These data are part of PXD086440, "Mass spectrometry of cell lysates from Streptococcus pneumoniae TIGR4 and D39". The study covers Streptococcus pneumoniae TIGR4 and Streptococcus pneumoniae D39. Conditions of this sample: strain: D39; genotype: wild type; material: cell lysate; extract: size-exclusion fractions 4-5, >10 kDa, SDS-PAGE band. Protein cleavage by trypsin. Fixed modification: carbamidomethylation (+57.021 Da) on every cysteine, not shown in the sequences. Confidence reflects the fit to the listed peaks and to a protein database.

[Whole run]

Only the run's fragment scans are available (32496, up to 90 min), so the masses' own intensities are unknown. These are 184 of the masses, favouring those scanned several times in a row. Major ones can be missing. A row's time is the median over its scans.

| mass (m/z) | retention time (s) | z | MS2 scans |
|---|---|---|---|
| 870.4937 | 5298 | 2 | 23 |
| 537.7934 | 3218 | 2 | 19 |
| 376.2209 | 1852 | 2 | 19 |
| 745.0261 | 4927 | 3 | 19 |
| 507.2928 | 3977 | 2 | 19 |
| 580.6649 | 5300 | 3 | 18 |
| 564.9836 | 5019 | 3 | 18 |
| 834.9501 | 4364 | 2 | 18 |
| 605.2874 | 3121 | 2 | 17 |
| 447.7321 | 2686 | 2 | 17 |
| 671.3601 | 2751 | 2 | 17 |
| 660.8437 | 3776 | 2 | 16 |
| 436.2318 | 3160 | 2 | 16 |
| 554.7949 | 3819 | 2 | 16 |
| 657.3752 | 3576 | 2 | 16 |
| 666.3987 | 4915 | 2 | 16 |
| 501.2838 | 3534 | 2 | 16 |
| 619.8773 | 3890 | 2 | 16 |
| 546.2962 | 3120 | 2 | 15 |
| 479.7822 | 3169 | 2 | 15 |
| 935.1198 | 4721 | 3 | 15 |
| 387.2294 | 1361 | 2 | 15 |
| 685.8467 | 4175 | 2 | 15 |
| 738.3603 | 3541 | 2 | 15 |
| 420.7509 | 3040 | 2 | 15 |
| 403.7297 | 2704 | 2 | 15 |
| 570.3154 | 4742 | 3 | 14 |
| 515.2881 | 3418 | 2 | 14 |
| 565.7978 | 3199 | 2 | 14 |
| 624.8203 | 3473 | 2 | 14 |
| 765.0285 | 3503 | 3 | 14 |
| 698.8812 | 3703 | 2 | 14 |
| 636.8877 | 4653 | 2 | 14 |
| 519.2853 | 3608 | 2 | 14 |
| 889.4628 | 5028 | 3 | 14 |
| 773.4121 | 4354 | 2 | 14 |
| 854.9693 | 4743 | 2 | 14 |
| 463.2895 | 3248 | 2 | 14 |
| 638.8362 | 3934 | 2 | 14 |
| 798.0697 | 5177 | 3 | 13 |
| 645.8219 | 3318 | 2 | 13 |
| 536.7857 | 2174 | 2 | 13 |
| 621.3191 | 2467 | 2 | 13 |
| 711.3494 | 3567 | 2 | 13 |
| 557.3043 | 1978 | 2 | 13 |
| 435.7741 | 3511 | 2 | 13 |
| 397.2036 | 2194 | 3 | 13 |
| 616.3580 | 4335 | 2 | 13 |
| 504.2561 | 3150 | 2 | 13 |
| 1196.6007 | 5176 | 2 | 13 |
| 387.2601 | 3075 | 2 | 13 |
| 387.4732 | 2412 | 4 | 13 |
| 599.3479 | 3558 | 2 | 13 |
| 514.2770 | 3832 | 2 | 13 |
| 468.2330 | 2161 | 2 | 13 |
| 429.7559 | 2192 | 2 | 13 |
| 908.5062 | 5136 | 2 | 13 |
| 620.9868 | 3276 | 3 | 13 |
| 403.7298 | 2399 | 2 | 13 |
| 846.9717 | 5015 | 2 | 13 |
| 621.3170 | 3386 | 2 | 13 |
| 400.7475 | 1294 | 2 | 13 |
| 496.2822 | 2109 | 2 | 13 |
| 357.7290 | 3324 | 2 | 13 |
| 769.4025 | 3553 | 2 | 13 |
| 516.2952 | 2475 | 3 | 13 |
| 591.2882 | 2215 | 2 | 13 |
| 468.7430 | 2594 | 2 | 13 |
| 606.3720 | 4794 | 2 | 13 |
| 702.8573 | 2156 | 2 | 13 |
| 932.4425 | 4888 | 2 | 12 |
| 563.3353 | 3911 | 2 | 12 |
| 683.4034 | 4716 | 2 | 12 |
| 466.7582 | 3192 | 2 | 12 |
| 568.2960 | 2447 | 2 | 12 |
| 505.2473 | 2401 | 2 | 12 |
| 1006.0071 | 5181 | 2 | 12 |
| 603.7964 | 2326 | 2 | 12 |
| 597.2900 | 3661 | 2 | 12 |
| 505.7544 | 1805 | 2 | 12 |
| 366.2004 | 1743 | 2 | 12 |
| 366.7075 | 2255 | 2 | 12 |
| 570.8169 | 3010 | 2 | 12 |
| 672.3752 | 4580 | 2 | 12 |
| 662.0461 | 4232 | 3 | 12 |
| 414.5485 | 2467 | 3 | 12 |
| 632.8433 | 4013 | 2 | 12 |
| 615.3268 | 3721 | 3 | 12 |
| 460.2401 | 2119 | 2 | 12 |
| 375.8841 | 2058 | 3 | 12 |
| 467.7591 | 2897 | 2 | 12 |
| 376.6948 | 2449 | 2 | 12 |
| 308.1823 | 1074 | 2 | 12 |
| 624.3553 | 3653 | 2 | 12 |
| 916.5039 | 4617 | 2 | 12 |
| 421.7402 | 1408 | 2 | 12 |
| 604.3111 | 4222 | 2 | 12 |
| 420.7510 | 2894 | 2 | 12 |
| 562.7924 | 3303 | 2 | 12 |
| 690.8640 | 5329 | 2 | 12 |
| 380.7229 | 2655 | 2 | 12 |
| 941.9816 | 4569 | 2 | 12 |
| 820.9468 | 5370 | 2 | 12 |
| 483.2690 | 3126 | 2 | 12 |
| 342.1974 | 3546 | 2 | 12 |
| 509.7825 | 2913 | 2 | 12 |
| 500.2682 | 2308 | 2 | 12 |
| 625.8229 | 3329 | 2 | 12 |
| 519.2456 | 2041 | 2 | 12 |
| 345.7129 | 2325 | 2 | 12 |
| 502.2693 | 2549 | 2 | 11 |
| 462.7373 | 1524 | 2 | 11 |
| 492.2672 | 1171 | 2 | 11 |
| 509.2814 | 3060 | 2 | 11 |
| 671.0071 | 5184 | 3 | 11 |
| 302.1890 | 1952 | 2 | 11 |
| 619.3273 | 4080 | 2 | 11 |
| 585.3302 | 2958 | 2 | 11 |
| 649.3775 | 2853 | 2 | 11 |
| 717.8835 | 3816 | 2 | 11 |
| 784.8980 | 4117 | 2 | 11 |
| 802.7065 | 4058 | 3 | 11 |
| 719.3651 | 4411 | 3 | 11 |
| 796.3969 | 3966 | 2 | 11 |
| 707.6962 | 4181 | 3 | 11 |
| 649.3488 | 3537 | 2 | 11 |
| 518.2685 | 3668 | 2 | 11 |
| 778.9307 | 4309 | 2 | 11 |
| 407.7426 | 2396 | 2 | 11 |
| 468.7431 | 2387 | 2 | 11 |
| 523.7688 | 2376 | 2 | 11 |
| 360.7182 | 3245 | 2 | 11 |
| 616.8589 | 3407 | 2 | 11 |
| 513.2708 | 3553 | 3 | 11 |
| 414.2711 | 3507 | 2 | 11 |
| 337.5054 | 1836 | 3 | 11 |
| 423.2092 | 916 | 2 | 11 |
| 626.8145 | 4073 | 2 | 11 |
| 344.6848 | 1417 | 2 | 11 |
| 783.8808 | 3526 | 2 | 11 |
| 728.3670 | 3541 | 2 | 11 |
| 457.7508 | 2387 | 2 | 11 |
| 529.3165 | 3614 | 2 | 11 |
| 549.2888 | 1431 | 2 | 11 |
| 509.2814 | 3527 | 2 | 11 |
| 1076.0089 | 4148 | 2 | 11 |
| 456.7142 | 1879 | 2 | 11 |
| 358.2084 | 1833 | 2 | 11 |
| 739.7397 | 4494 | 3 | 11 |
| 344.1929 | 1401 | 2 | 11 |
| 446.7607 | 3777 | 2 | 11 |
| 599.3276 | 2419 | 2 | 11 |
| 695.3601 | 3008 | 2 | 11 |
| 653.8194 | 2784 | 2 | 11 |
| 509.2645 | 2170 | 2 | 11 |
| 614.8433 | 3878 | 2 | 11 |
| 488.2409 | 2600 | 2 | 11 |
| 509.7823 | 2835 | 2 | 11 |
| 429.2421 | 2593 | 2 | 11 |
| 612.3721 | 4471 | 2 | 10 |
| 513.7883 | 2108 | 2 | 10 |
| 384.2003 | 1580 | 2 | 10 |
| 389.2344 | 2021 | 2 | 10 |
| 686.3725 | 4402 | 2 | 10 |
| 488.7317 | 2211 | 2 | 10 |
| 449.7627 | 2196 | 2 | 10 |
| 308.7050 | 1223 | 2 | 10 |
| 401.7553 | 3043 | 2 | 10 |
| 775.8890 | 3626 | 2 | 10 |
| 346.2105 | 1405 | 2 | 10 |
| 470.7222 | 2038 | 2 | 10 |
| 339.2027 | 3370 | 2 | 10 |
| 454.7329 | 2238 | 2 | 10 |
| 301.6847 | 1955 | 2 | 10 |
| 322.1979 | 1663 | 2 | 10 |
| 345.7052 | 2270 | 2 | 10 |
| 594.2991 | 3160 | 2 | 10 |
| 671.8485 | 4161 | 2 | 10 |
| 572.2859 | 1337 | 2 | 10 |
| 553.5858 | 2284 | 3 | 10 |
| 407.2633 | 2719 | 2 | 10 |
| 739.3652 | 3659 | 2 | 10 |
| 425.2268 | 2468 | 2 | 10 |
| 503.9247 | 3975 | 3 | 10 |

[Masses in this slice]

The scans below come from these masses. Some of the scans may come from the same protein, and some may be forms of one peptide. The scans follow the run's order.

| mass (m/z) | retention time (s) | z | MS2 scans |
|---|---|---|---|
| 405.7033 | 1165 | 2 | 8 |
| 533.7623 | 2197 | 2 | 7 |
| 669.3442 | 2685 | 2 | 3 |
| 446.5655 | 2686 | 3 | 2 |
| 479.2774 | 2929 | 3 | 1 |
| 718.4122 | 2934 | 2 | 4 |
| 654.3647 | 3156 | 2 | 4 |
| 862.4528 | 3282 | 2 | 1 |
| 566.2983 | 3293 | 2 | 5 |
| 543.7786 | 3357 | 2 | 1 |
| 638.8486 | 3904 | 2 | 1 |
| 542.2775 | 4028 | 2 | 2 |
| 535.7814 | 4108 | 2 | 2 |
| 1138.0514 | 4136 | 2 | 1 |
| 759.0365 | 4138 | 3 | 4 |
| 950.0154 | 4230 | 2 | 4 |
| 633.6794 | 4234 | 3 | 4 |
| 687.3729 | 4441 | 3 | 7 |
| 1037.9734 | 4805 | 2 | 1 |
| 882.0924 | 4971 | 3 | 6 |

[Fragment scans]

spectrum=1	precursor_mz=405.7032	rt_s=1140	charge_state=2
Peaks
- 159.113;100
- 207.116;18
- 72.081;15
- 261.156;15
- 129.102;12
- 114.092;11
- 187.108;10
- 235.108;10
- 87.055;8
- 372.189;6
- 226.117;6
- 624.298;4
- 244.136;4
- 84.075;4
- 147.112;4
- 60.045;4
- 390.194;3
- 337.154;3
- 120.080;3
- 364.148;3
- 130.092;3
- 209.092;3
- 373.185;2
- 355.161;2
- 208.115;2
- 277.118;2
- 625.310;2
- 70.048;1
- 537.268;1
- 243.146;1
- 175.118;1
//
Fragment assignments:
147.112	y1 +K
261.156	y2 +N
390.194	y3 +E
537.268	y4 +F
624.298	y5 +S
187.108	b2 +SV
129.102	y1-H2O
243.146	y2-H2O
372.189	y3-H2O
60.045	a1
159.113	a2
235.108	internal SF
277.118	internal FE
364.148	internal SFE
72.081	imm. V
87.055	imm. N
120.080	imm. F
Candidate sequences:
- SVSFENK (confident)
From: Trigger factor (tig, Q04M73)

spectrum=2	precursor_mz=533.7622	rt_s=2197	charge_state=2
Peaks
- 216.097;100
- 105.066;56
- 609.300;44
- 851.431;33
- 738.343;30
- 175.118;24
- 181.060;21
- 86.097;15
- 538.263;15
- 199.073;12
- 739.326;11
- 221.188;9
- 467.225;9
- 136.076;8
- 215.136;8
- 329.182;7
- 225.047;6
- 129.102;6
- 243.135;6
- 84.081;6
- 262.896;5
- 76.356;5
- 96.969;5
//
Fragment assignments:
175.118	y1 +R
467.225	y3 +YE
538.263	y4 +A
609.300	y5 +A
738.343	y6 +E
851.431	y7 +L
216.097	b2 +SQ
329.182	b3 +L
199.073	b2-NH3
243.135	internal LE
86.097	imm. L/I
136.076	imm. Y
Candidate sequences:
- SQLEAAYER (confident)
From: ABC transporter, ATP-binding protein (SPD_0671, A0A0H2ZN36)

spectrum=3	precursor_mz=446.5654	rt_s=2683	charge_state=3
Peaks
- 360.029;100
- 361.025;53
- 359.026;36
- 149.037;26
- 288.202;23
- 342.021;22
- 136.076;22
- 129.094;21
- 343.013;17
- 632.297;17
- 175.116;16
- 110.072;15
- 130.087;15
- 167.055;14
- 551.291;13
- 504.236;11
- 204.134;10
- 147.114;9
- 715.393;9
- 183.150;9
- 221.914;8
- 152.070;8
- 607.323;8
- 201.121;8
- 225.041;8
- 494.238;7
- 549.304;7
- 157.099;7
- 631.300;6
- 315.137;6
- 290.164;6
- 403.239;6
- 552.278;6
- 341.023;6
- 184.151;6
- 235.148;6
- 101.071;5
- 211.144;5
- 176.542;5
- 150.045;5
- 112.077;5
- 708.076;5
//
Fragment assignments:
147.114	y1 +K
204.134	y2 +G
504.236	y5 +NGE
632.297	y7 +GA
494.238	b5
607.323	b6 +L
130.087	y1-NH3
110.072	imm. H
Candidate sequences:
- GEHIGLVGANGEGK (fairly confident)
From: ABC transporter, ATP-binding protein (SPD_0671, A0A0H2ZN36)

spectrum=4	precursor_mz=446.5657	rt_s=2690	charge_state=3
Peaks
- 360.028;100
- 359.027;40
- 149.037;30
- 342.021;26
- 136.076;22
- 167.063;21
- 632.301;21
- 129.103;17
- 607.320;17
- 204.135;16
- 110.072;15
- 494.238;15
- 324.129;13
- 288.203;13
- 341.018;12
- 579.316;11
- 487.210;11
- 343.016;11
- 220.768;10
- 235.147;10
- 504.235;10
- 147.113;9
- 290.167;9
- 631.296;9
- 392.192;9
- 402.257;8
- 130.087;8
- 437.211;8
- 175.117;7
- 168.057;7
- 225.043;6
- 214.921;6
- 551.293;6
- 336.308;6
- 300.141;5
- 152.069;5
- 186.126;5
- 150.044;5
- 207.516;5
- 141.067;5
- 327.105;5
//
Same precursor as scan 3 and at about the same time. Shared peaks include that scan's b5, b6, y1, y2, y5 and y7.
Fragment assignments:
147.113	y1 +K
204.135	y2 +G
504.235	y5 +NGE
632.301	y7 +GA
324.129	b3 +GEH
437.211	b4 +I
494.238	b5 +G
607.320	b6 +L
129.103	y1-H2O
130.087	y1-NH3
186.126	y2-H2O
487.210	y5-NH3
110.072	imm. H
Candidate sequences:
- GEHIGLVGANGEGK (confident)
From: ABC transporter, ATP-binding protein (SPD_0671, A0A0H2ZN36)

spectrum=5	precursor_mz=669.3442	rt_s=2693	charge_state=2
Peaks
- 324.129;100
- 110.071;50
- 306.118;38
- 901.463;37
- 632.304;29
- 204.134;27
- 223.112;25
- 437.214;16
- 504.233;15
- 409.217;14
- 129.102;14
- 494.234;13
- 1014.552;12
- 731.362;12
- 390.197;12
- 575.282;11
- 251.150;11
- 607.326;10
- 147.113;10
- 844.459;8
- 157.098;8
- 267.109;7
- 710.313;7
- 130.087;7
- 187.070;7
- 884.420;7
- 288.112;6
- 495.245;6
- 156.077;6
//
The same neutral mass as scan 3, at another charge and at about the same time. The peaks in common include scan 3's b5, b6, y1, y2, y5 and y7.
Fragment assignments:
147.113	y1 +K
204.134	y2 +G
390.197	y4 +GE
504.233	y5 +N
575.282	y6 +A
632.304	y7 +G
731.362	y8 +V
844.459	y9 +L
901.463	y10 +G
1014.552	y11 +I
187.070	b2 +GE
324.129	b3 +H
437.214	b4 +I
494.234	b5 +G
607.326	b6 +L
129.102	y1-H2O
130.087	y1-NH3
306.118	b3-H2O
409.217	a4
157.098	internal VG
251.150	internal HI
267.109	internal EH
110.071	imm. H
Candidate sequences:
- GEHIGLVGANGEGK (confident)
From: ABC transporter, ATP-binding protein (SPD_0671, A0A0H2ZN36)

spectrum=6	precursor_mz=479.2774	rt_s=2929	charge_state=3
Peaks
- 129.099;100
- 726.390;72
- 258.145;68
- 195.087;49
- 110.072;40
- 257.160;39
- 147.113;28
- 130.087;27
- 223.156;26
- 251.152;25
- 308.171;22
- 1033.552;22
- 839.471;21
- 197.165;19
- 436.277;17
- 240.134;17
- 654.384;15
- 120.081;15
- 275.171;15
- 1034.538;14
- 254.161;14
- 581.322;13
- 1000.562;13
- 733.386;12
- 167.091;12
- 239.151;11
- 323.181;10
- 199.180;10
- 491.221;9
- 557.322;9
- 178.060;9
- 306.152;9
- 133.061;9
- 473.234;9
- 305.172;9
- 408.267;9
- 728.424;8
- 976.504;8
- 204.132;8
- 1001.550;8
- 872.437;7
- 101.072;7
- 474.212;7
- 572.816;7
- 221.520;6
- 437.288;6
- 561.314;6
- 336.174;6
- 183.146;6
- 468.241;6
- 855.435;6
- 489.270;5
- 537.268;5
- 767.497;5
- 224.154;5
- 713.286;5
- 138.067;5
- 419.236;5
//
Fragment assignments: none
Candidate sequences: unassigned

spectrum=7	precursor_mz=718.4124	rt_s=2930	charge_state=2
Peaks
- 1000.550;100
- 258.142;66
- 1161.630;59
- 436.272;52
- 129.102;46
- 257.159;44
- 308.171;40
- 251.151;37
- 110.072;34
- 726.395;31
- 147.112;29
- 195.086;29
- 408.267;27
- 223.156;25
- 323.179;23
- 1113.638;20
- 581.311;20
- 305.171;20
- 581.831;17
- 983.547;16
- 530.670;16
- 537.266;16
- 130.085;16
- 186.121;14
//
Fragment assignments:
147.112	y1 +K
537.266	y4 +FDQ
1000.550	y8
1113.638	y9 +L
186.121	b2 +KG
323.179	b3 +H
436.272	b4 +L
1161.630	b10
129.102	y1-H2O
130.085	y1-NH3
257.159	y2-H2O
258.142	y2-NH3
983.547	y8-NH3
305.171	b3-H2O
408.267	a4
195.086	internal GH
251.151	internal HL
308.171	internal GHL
110.072	imm. H
Candidate sequences:
- KGHLPRPIFDQK (confident)
From: Trigger factor (tig, Q04M73)

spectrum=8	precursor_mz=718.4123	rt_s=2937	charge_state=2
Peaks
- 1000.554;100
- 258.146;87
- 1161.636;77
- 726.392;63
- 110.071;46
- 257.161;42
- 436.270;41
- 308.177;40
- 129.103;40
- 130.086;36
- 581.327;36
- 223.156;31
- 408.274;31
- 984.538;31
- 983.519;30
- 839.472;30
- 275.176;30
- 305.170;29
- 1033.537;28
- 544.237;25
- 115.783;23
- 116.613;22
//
The same precursor as scan 7 and at about the same time. The peaks in common include scan 7's b4, b10 and y8.
Fragment assignments:
275.176	y2 +QK
1000.554	y8
436.270	b4
1161.636	b10
581.327	b10++
129.103	y1-H2O
130.086	y1-NH3
257.161	y2-H2O
258.146	y2-NH3
983.519	y8-NH3
305.170	b3-H2O
726.392	internal PRPIFD
110.071	imm. H
Candidate sequences:
- KGHLPRPIFDQK (tentative)
From: Trigger factor (tig, Q04M73), if the peptide is right

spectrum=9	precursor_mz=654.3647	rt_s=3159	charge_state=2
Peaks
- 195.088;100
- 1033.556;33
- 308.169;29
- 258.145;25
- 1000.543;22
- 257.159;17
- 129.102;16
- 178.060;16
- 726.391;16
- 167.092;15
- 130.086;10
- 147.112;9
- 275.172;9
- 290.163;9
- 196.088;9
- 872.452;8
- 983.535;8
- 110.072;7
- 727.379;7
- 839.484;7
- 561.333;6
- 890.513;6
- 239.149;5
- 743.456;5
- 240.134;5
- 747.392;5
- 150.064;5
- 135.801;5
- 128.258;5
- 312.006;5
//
Relative to scan 7, this peptide measures about 128.10 Da lighter. The peaks in common include that scan's y1 and y8. Shifted by that mass: scan 7's b3 to 195.088 (b2 here), b4 to 308.169 (b3 here), b10 to 1033.556 (b9 here).
Fragment assignments:
147.112	y1 +K
275.172	y2 +Q
747.392	y6
1000.543	y8 +PR
195.088	b2 +GH
308.169	b3 +L
561.333	b5 +PR
1033.556	b9
129.102	y1-H2O
130.086	y1-NH3
257.159	y2-H2O
258.145	y2-NH3
983.535	y8-NH3
290.163	b3-H2O
167.092	a2
726.391	internal PRPIFD
110.072	imm. H
Candidate sequences:
- GHLPRPIFDQK (confident)
From: Trigger factor (tig, Q04M73)

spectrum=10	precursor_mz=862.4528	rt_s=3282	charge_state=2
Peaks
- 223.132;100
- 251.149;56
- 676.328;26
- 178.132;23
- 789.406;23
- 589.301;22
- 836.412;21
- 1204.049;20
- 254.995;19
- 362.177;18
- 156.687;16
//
Fragment assignments:
589.301	y6
676.328	y7 +S
789.406	y8 +L
251.149	b2 +HI
836.412	b7
362.177	b3-H2O
Candidate sequences:
- HIESQIQVLSGGEQAK (fairly confident)
From: ABC transporter, ATP-binding protein (SPD_0671, A0A0H2ZN36)

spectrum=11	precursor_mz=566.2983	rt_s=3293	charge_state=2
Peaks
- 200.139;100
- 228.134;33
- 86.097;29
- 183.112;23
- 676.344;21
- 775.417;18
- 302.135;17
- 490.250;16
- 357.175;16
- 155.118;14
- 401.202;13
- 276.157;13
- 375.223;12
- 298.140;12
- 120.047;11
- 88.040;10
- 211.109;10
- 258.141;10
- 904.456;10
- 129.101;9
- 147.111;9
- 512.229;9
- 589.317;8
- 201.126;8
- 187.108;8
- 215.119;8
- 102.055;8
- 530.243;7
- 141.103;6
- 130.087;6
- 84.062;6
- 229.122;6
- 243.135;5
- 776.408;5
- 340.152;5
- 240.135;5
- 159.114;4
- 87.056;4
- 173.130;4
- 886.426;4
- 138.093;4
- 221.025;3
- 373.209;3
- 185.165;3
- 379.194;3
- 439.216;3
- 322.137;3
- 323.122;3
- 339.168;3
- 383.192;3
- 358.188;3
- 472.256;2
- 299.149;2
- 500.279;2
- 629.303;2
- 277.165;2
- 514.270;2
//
Fragment assignments:
147.111	y1 +K
276.157	y2 +E
375.223	y3 +V
490.250	y4 +D
589.317	y5 +V
676.344	y6 +S
775.417	y7 +V
904.456	y8 +E
228.134	b2 +NL
357.175	b3 +E
129.101	y1-H2O
130.087	y1-NH3
258.141	y2-H2O
211.109	b2-NH3
339.168	b3-H2O
340.152	b3-NH3
439.216	b4-NH3
87.056	a1
200.139	a2
159.114	internal VS-CO
187.108	internal VS
243.135	internal LE
302.135	internal SVD
401.202	internal VSVD
86.097	imm. L/I
88.040	imm. D
102.055	imm. E
Candidate sequences:
- NLEVSVDVEK (confident)
From: Trigger factor (tig, Q04M73)

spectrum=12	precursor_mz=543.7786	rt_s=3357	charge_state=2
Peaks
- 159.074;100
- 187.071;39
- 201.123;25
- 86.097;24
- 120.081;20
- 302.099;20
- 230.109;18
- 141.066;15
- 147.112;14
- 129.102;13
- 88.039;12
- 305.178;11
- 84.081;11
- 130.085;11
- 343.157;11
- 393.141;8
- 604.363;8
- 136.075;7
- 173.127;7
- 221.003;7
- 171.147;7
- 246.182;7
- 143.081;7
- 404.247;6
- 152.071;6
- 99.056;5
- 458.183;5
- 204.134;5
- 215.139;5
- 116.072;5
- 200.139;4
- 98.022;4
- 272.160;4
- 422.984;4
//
Fragment assignments:
147.112	y1 +K
204.134	y2 +G
305.178	y3 +T
404.247	y4 +V
604.363	y6 +SI
129.102	y1-H2O
130.085	y1-NH3
84.081	imm. K-NH3
86.097	imm. L/I
120.081	imm. F
Candidate sequences:
- STFM(ox)SIVTGK (confident)
From: ABC transporter, ATP-binding protein (SPD_0671, A0A0H2ZN36)

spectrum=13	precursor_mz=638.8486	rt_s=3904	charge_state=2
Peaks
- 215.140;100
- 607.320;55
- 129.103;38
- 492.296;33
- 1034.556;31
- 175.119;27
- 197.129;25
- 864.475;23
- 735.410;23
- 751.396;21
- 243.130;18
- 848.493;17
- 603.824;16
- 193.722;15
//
Fragment assignments:
175.119	y1 +R
492.296	y4 +FVA
607.320	y5 +D
735.410	y6 +K
848.493	y7 +L
1034.556	y9 +AD
243.130	b2 +EI
215.140	a2
Candidate sequences:
- EIADLKDFVAR (confident)
From: ABC transporter, ATP-binding protein (SPD_0671, A0A0H2ZN36)

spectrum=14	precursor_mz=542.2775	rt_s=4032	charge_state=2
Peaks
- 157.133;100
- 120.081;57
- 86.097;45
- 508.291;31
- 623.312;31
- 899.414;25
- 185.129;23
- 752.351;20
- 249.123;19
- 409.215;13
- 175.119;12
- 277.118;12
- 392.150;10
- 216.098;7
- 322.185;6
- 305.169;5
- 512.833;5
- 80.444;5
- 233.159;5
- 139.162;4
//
Fragment assignments:
175.119	y1 +R
322.185	y2 +F
409.215	y3 +S
508.291	y4 +V
623.312	y5 +D
752.351	y6 +E
899.414	y7 +F
185.129	b2 +AI
157.133	a2
249.123	internal FE-CO
277.118	internal FE
86.097	imm. L/I
120.081	imm. F
Candidate sequences:
- AIFEDVSFR (confident)
From: ABC transporter, ATP-binding protein (SPD_0671, A0A0H2ZN36)

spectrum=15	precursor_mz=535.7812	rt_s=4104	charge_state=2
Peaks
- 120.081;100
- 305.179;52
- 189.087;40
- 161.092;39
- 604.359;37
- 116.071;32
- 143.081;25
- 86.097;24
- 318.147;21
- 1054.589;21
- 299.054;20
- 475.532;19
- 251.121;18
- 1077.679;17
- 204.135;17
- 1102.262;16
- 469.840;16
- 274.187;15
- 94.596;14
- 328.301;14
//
Compared with scan 12, this peptide measures about 15.99 Da lighter. The peaks in common include scan 12's y2, y3 and y6.
Fragment assignments:
204.135	y2 +GK
305.179	y3 +T
604.359	y6 +SIV
189.087	b2 +ST
318.147	b3-H2O
161.092	a2
86.097	imm. L/I
120.081	imm. F
Candidate sequences:
- STFMSIVTGK (fairly confident)
From: ABC transporter, ATP-binding protein (SPD_0671, A0A0H2ZN36)

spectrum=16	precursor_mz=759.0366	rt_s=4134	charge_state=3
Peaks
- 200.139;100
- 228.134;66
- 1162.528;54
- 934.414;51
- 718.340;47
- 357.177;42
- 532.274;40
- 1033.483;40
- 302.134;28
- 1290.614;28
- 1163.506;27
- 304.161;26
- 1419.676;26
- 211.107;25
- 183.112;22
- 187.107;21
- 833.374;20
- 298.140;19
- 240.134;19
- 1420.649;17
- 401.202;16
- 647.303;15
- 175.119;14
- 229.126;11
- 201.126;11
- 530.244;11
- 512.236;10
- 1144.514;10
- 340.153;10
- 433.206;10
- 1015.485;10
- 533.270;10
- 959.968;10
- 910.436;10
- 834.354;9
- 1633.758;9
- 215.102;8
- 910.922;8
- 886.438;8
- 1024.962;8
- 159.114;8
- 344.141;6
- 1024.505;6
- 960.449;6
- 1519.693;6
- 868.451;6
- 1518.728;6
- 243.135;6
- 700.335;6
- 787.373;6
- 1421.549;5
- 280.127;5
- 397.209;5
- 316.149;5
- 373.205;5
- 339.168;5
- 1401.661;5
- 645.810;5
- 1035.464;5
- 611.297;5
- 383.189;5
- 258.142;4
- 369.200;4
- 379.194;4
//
Against scan 11, this peptide measures about 1143.51 Da heavier. Recurring here: that scan's b2 and b3. Moved by the same mass: that scan's y1 to 1290.614 (y11 here), y2 to 1419.676 (y12 here), y3 to 1518.728 (y13 here), y4 to 1633.758 (y14 here).
Fragment assignments:
175.119	y1 +R
304.161	y2 +E
433.206	y3 +E
532.274	y4 +V
647.303	y5 +D
718.340	y6 +A
833.374	y7 +D
934.414	y8 +T
1033.483	y9 +V
1162.528	y10 +E
1290.614	y11 +K
645.810	y11++
1419.676	y12 +E
1518.728	y13 +V
1633.758	y14 +D
910.436	y16++ +SV
959.968	y17++ +V
228.134	b2 +NL
357.177	b3 +E
700.335	y6-H2O
1015.485	y9-H2O
1144.514	y10-H2O
1401.661	y12-H2O
211.107	b2-NH3
339.168	b3-H2O
340.153	b3-NH3
200.139	a2
159.114	internal VS-CO
187.107	internal VS
215.102	internal VD
243.135	internal LE
298.140	internal EVS-H2O
302.134	internal SVD
316.149	internal EVS
401.202	internal VSVD
Candidate sequences:
- NLEVSVDVEKEVTDADVEER (confident)
From: Trigger factor (tig, Q04M73)

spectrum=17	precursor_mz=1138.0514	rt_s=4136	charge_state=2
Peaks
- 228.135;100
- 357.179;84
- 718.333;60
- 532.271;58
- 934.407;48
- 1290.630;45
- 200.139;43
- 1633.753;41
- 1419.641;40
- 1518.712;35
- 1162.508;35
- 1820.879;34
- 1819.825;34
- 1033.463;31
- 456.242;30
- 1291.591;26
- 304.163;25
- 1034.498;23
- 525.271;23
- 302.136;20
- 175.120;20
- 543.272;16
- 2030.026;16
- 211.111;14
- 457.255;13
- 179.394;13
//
The same neutral mass as scan 16, in a different charge state and at about the same time. Recurring here: scan 16's y4, y6, y8, y9, y10, y11, y13 and y14.
Fragment assignments:
175.120	y1 +R
304.163	y2 +E
532.271	y4 +VE
718.333	y6 +AD
934.407	y8 +TD
1033.463	y9 +V
1162.508	y10 +E
1290.630	y11 +K
1419.641	y12 +E
1518.712	y13 +V
1633.753	y14 +D
1819.825	y16 +SV
228.135	b2 +NL
357.179	b3 +E
456.242	b4 +V
543.272	b5 +S
211.111	b2-NH3
525.271	b5-H2O
200.139	a2
302.136	internal SVD
Candidate sequences:
- NLEVSVDVEKEVTDADVEER (confident)
From: Trigger factor (tig, Q04M73)

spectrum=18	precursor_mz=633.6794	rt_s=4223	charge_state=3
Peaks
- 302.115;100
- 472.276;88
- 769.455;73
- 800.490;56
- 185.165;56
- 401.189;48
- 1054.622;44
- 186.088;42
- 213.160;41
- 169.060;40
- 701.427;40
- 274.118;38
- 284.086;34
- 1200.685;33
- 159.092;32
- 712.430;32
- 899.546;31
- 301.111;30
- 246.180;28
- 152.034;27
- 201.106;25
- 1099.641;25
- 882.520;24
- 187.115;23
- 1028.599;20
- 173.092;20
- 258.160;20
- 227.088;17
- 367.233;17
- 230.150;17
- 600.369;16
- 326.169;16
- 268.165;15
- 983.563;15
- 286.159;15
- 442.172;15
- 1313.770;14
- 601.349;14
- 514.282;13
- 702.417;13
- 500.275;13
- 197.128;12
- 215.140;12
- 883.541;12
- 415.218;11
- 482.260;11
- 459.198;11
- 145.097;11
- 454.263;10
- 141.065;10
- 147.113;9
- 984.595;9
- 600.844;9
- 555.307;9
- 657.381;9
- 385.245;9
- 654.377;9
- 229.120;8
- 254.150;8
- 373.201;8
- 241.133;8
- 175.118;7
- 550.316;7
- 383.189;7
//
Fragment assignments:
147.113	y1 +K
246.180	y2 +V
472.276	y4 +PE
600.369	y5 +K
701.427	y6 +T
800.490	y7 +V
899.546	y8 +V
1028.599	y9 +E
1099.641	y10 +A
550.316	y10++
1200.685	y11 +T
600.844	y11++
1313.770	y12 +I
657.381	y12++
186.088	b2 +GQ
301.111	b3 +D
454.263	y4-H2O
882.520	y8-NH3
169.060	b2-NH3
284.086	b3-NH3
145.097	internal TA-CO
173.092	internal TA
185.165	internal VI-CO
197.128	internal IT-H2O
213.160	internal VI
215.140	internal IT
229.120	internal EV
230.150	internal TK
274.118	internal DW-CO
302.115	internal DW
326.169	internal PEV
385.245	internal VITA
415.218	internal ITAE
159.092	imm. W
601.349	y11++ isotope
Candidate sequences:
- GQDWVITAEVVTKPEVK (confident)
From: Trigger factor (tig, Q04M73)

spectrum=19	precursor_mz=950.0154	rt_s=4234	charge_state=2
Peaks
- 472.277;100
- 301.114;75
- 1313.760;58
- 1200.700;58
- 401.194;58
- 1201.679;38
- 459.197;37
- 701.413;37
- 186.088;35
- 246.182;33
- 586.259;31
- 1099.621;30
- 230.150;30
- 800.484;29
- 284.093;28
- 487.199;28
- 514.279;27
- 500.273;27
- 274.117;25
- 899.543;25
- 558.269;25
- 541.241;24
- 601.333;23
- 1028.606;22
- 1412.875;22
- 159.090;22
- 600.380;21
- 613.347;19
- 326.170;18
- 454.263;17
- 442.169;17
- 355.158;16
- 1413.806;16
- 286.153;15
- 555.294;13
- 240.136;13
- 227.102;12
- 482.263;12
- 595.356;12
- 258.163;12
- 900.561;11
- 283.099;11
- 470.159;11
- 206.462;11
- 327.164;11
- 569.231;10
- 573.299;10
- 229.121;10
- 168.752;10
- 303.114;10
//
The same neutral mass as scan 18, in a different charge state and at about the same time. The peaks in common include that scan's y5, y6, y7, y8, y9, y10, y11 and y12.
Fragment assignments:
246.182	y2 +VK
472.277	y4 +PE
600.380	y5 +K
701.413	y6 +T
800.484	y7 +V
899.543	y8 +V
1028.606	y9 +E
1099.621	y10 +A
1200.700	y11 +T
1313.760	y12 +I
186.088	b2 +GQ
301.114	b3 +D
487.199	b4 +W
586.259	b5 +V
454.263	y4-H2O
283.099	b3-H2O
284.093	b3-NH3
470.159	b4-NH3
569.231	b5-NH3
459.197	a4
558.269	a5
227.102	internal PE
229.121	internal EV
230.150	internal TK
286.153	internal WV
326.170	internal PEV
159.090	imm. W
Candidate sequences:
- GQDWVITAEVVTKPEVK (confident)
From: Trigger factor (tig, Q04M73)

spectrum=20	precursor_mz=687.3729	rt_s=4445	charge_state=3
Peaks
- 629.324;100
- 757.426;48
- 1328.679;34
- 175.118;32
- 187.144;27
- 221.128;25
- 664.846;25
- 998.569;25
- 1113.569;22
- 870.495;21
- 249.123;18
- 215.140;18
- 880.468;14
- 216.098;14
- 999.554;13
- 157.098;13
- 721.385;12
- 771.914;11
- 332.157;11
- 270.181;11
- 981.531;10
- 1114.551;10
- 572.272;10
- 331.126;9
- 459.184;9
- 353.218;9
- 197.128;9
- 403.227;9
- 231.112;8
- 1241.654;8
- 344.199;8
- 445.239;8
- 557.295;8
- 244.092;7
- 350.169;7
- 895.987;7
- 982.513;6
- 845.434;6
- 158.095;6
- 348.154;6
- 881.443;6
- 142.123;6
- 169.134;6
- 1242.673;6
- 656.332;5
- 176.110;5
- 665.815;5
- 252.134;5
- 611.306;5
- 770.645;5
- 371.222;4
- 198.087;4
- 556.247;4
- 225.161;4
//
Fragment assignments:
175.118	y1 +R
403.227	y3 +LD
629.324	y5 +PE
757.426	y6 +K
870.495	y7 +I
998.569	y8 +Q
1113.569	y9 +D
557.295	y9++
1241.654	y10 +Q
1328.679	y11 +S
664.846	y11++
721.385	y12++ +I
771.914	y13++ +T
845.434	y14++ +F
157.098	b2 +GV
270.181	b3 +L
371.222	b4 +T
158.095	y1-NH3
611.306	y5-H2O
981.531	y8-NH3
656.332	y11-NH3++
353.218	b4-H2O
187.144	internal LT-CO
197.128	internal LT-H2O
198.087	internal SQ-H2O
215.140	internal LT
216.098	internal SQ
221.128	internal TF-CO
231.112	internal TF-H2O
244.092	internal QD
249.123	internal TF
331.126	internal SQD
332.157	internal TFT-H2O
350.169	internal TFT
459.184	internal SQDQ
Candidate sequences:
- GVLTFTISQDQIKPELDR (confident)
From: Trigger factor (tig, Q04M73)

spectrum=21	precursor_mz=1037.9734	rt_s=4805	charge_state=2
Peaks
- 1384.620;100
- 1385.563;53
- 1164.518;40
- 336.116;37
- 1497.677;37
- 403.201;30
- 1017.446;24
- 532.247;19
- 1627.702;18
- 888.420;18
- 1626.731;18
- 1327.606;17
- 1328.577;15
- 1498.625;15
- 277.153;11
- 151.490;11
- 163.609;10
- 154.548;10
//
Fragment assignments:
403.201	y4
532.247	y5 +E
888.420	y8 +QEV
1017.446	y9 +E
1164.518	y10 +F
1327.606	y11 +Y
1384.620	y12 +G
1497.677	y13 +L
1626.731	y14 +E
336.116	b3 +GDY
277.153	internal YL
Candidate sequences:
- GDYLELGYFEQEVEGGNR (confident)
From: ABC transporter, ATP-binding protein (SPD_0671, A0A0H2ZN36)

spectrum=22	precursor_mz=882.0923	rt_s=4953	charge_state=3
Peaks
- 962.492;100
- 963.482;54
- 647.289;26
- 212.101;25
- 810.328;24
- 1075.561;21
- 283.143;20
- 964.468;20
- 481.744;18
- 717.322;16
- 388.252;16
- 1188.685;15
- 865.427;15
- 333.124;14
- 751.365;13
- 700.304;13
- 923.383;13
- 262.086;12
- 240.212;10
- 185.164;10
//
Fragment assignments:
388.252	y4
865.427	y8
962.492	y9 +P
481.744	y9++
1075.561	y10 +L
1188.685	y11 +L
647.289	b6
212.101	internal PN
Candidate sequences:
- FGEEALYQDAM(ox)NALLPNAYEAAVK (tentative)
From: Trigger factor (tig, Q04M73), if the peptide is right

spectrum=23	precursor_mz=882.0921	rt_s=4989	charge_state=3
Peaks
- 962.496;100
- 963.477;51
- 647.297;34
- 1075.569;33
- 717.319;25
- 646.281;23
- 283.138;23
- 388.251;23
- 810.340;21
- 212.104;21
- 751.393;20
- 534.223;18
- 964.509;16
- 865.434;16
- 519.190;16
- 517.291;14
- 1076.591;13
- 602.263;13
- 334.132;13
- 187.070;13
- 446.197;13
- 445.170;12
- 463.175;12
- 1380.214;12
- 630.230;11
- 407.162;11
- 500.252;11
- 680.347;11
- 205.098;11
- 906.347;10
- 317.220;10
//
Fragment assignments:
317.220	y3 +AVK
388.251	y4 +A
517.291	y5 +E
680.347	y6 +Y
751.393	y7 +A
865.434	y8 +N
962.496	y9 +P
1075.569	y10 +L
205.098	b2 +FG
334.132	b3 +E
463.175	b4 +E
534.223	b5 +A
647.297	b6 +L
445.170	b4-H2O
187.070	internal GE
283.138	internal PNA
446.197	internal PNAY
646.281	internal PNAYEA
Candidate sequences:
- FGEEALYQDAM(ox)NALLPNAYEAAVK (fairly confident)
From: Trigger factor (tig, Q04M73)

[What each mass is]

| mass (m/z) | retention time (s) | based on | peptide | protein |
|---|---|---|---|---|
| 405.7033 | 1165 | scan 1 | SVSFENK | tig |
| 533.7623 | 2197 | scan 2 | SQLEAAYER | ABC transporter, ATP-binding protein (A0A0H2ZN36) |
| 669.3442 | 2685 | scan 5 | GEHIGLVGANGEGK | ABC transporter, ATP-binding protein (A0A0H2ZN36) |
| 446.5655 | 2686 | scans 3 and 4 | GEHIGLVGANGEGK | ABC transporter, ATP-binding protein (A0A0H2ZN36) |
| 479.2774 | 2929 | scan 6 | unknown | - |
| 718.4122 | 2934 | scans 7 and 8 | KGHLPRPIFDQK | tig |
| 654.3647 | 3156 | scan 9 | GHLPRPIFDQK | tig |
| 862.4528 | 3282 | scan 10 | HIESQIQVLSGGEQAK | ABC transporter, ATP-binding protein (A0A0H2ZN36) |
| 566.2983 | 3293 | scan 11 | NLEVSVDVEK | tig |
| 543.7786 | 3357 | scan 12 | STFM(ox)SIVTGK | ABC transporter, ATP-binding protein (A0A0H2ZN36) |
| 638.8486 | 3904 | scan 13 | EIADLKDFVAR | ABC transporter, ATP-binding protein (A0A0H2ZN36) |
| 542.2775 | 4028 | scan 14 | AIFEDVSFR | ABC transporter, ATP-binding protein (A0A0H2ZN36) |
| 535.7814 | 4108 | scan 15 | STFMSIVTGK | ABC transporter, ATP-binding protein (A0A0H2ZN36) |
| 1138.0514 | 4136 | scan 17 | NLEVSVDVEKEVTDADVEER | tig |
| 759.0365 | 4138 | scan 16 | NLEVSVDVEKEVTDADVEER | tig |
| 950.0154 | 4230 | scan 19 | GQDWVITAEVVTKPEVK | tig |
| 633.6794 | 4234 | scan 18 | GQDWVITAEVVTKPEVK | tig |
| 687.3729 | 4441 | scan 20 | GVLTFTISQDQIKPELDR | tig |
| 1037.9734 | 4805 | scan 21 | GDYLELGYFEQEVEGGNR | ABC transporter, ATP-binding protein (A0A0H2ZN36) |
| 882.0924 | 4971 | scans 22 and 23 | FGEEALYQDAM(ox)NALLPNAYEAAVK | tig |

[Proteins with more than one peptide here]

- Scans 1, 7, 9, 11, 16, 17, 18, 19, 20 and 23: 8 peptides of Trigger factor (tig, Q04M73). These scans cover residues 2-8, 13-30, 46-81, 101-117 and 123-142 of its 427 residues. Scans 8 and 22 may belong here too.
- Scans 2, 3, 4, 5, 10, 12, 13, 14, 15 and 21: 7 peptides of ABC transporter, ATP-binding protein (SPD_0671, A0A0H2ZN36). These scans cover residues 17-25, 29-52, 255-263, 267-277, 383-400 and 432-447 of its 513 residues.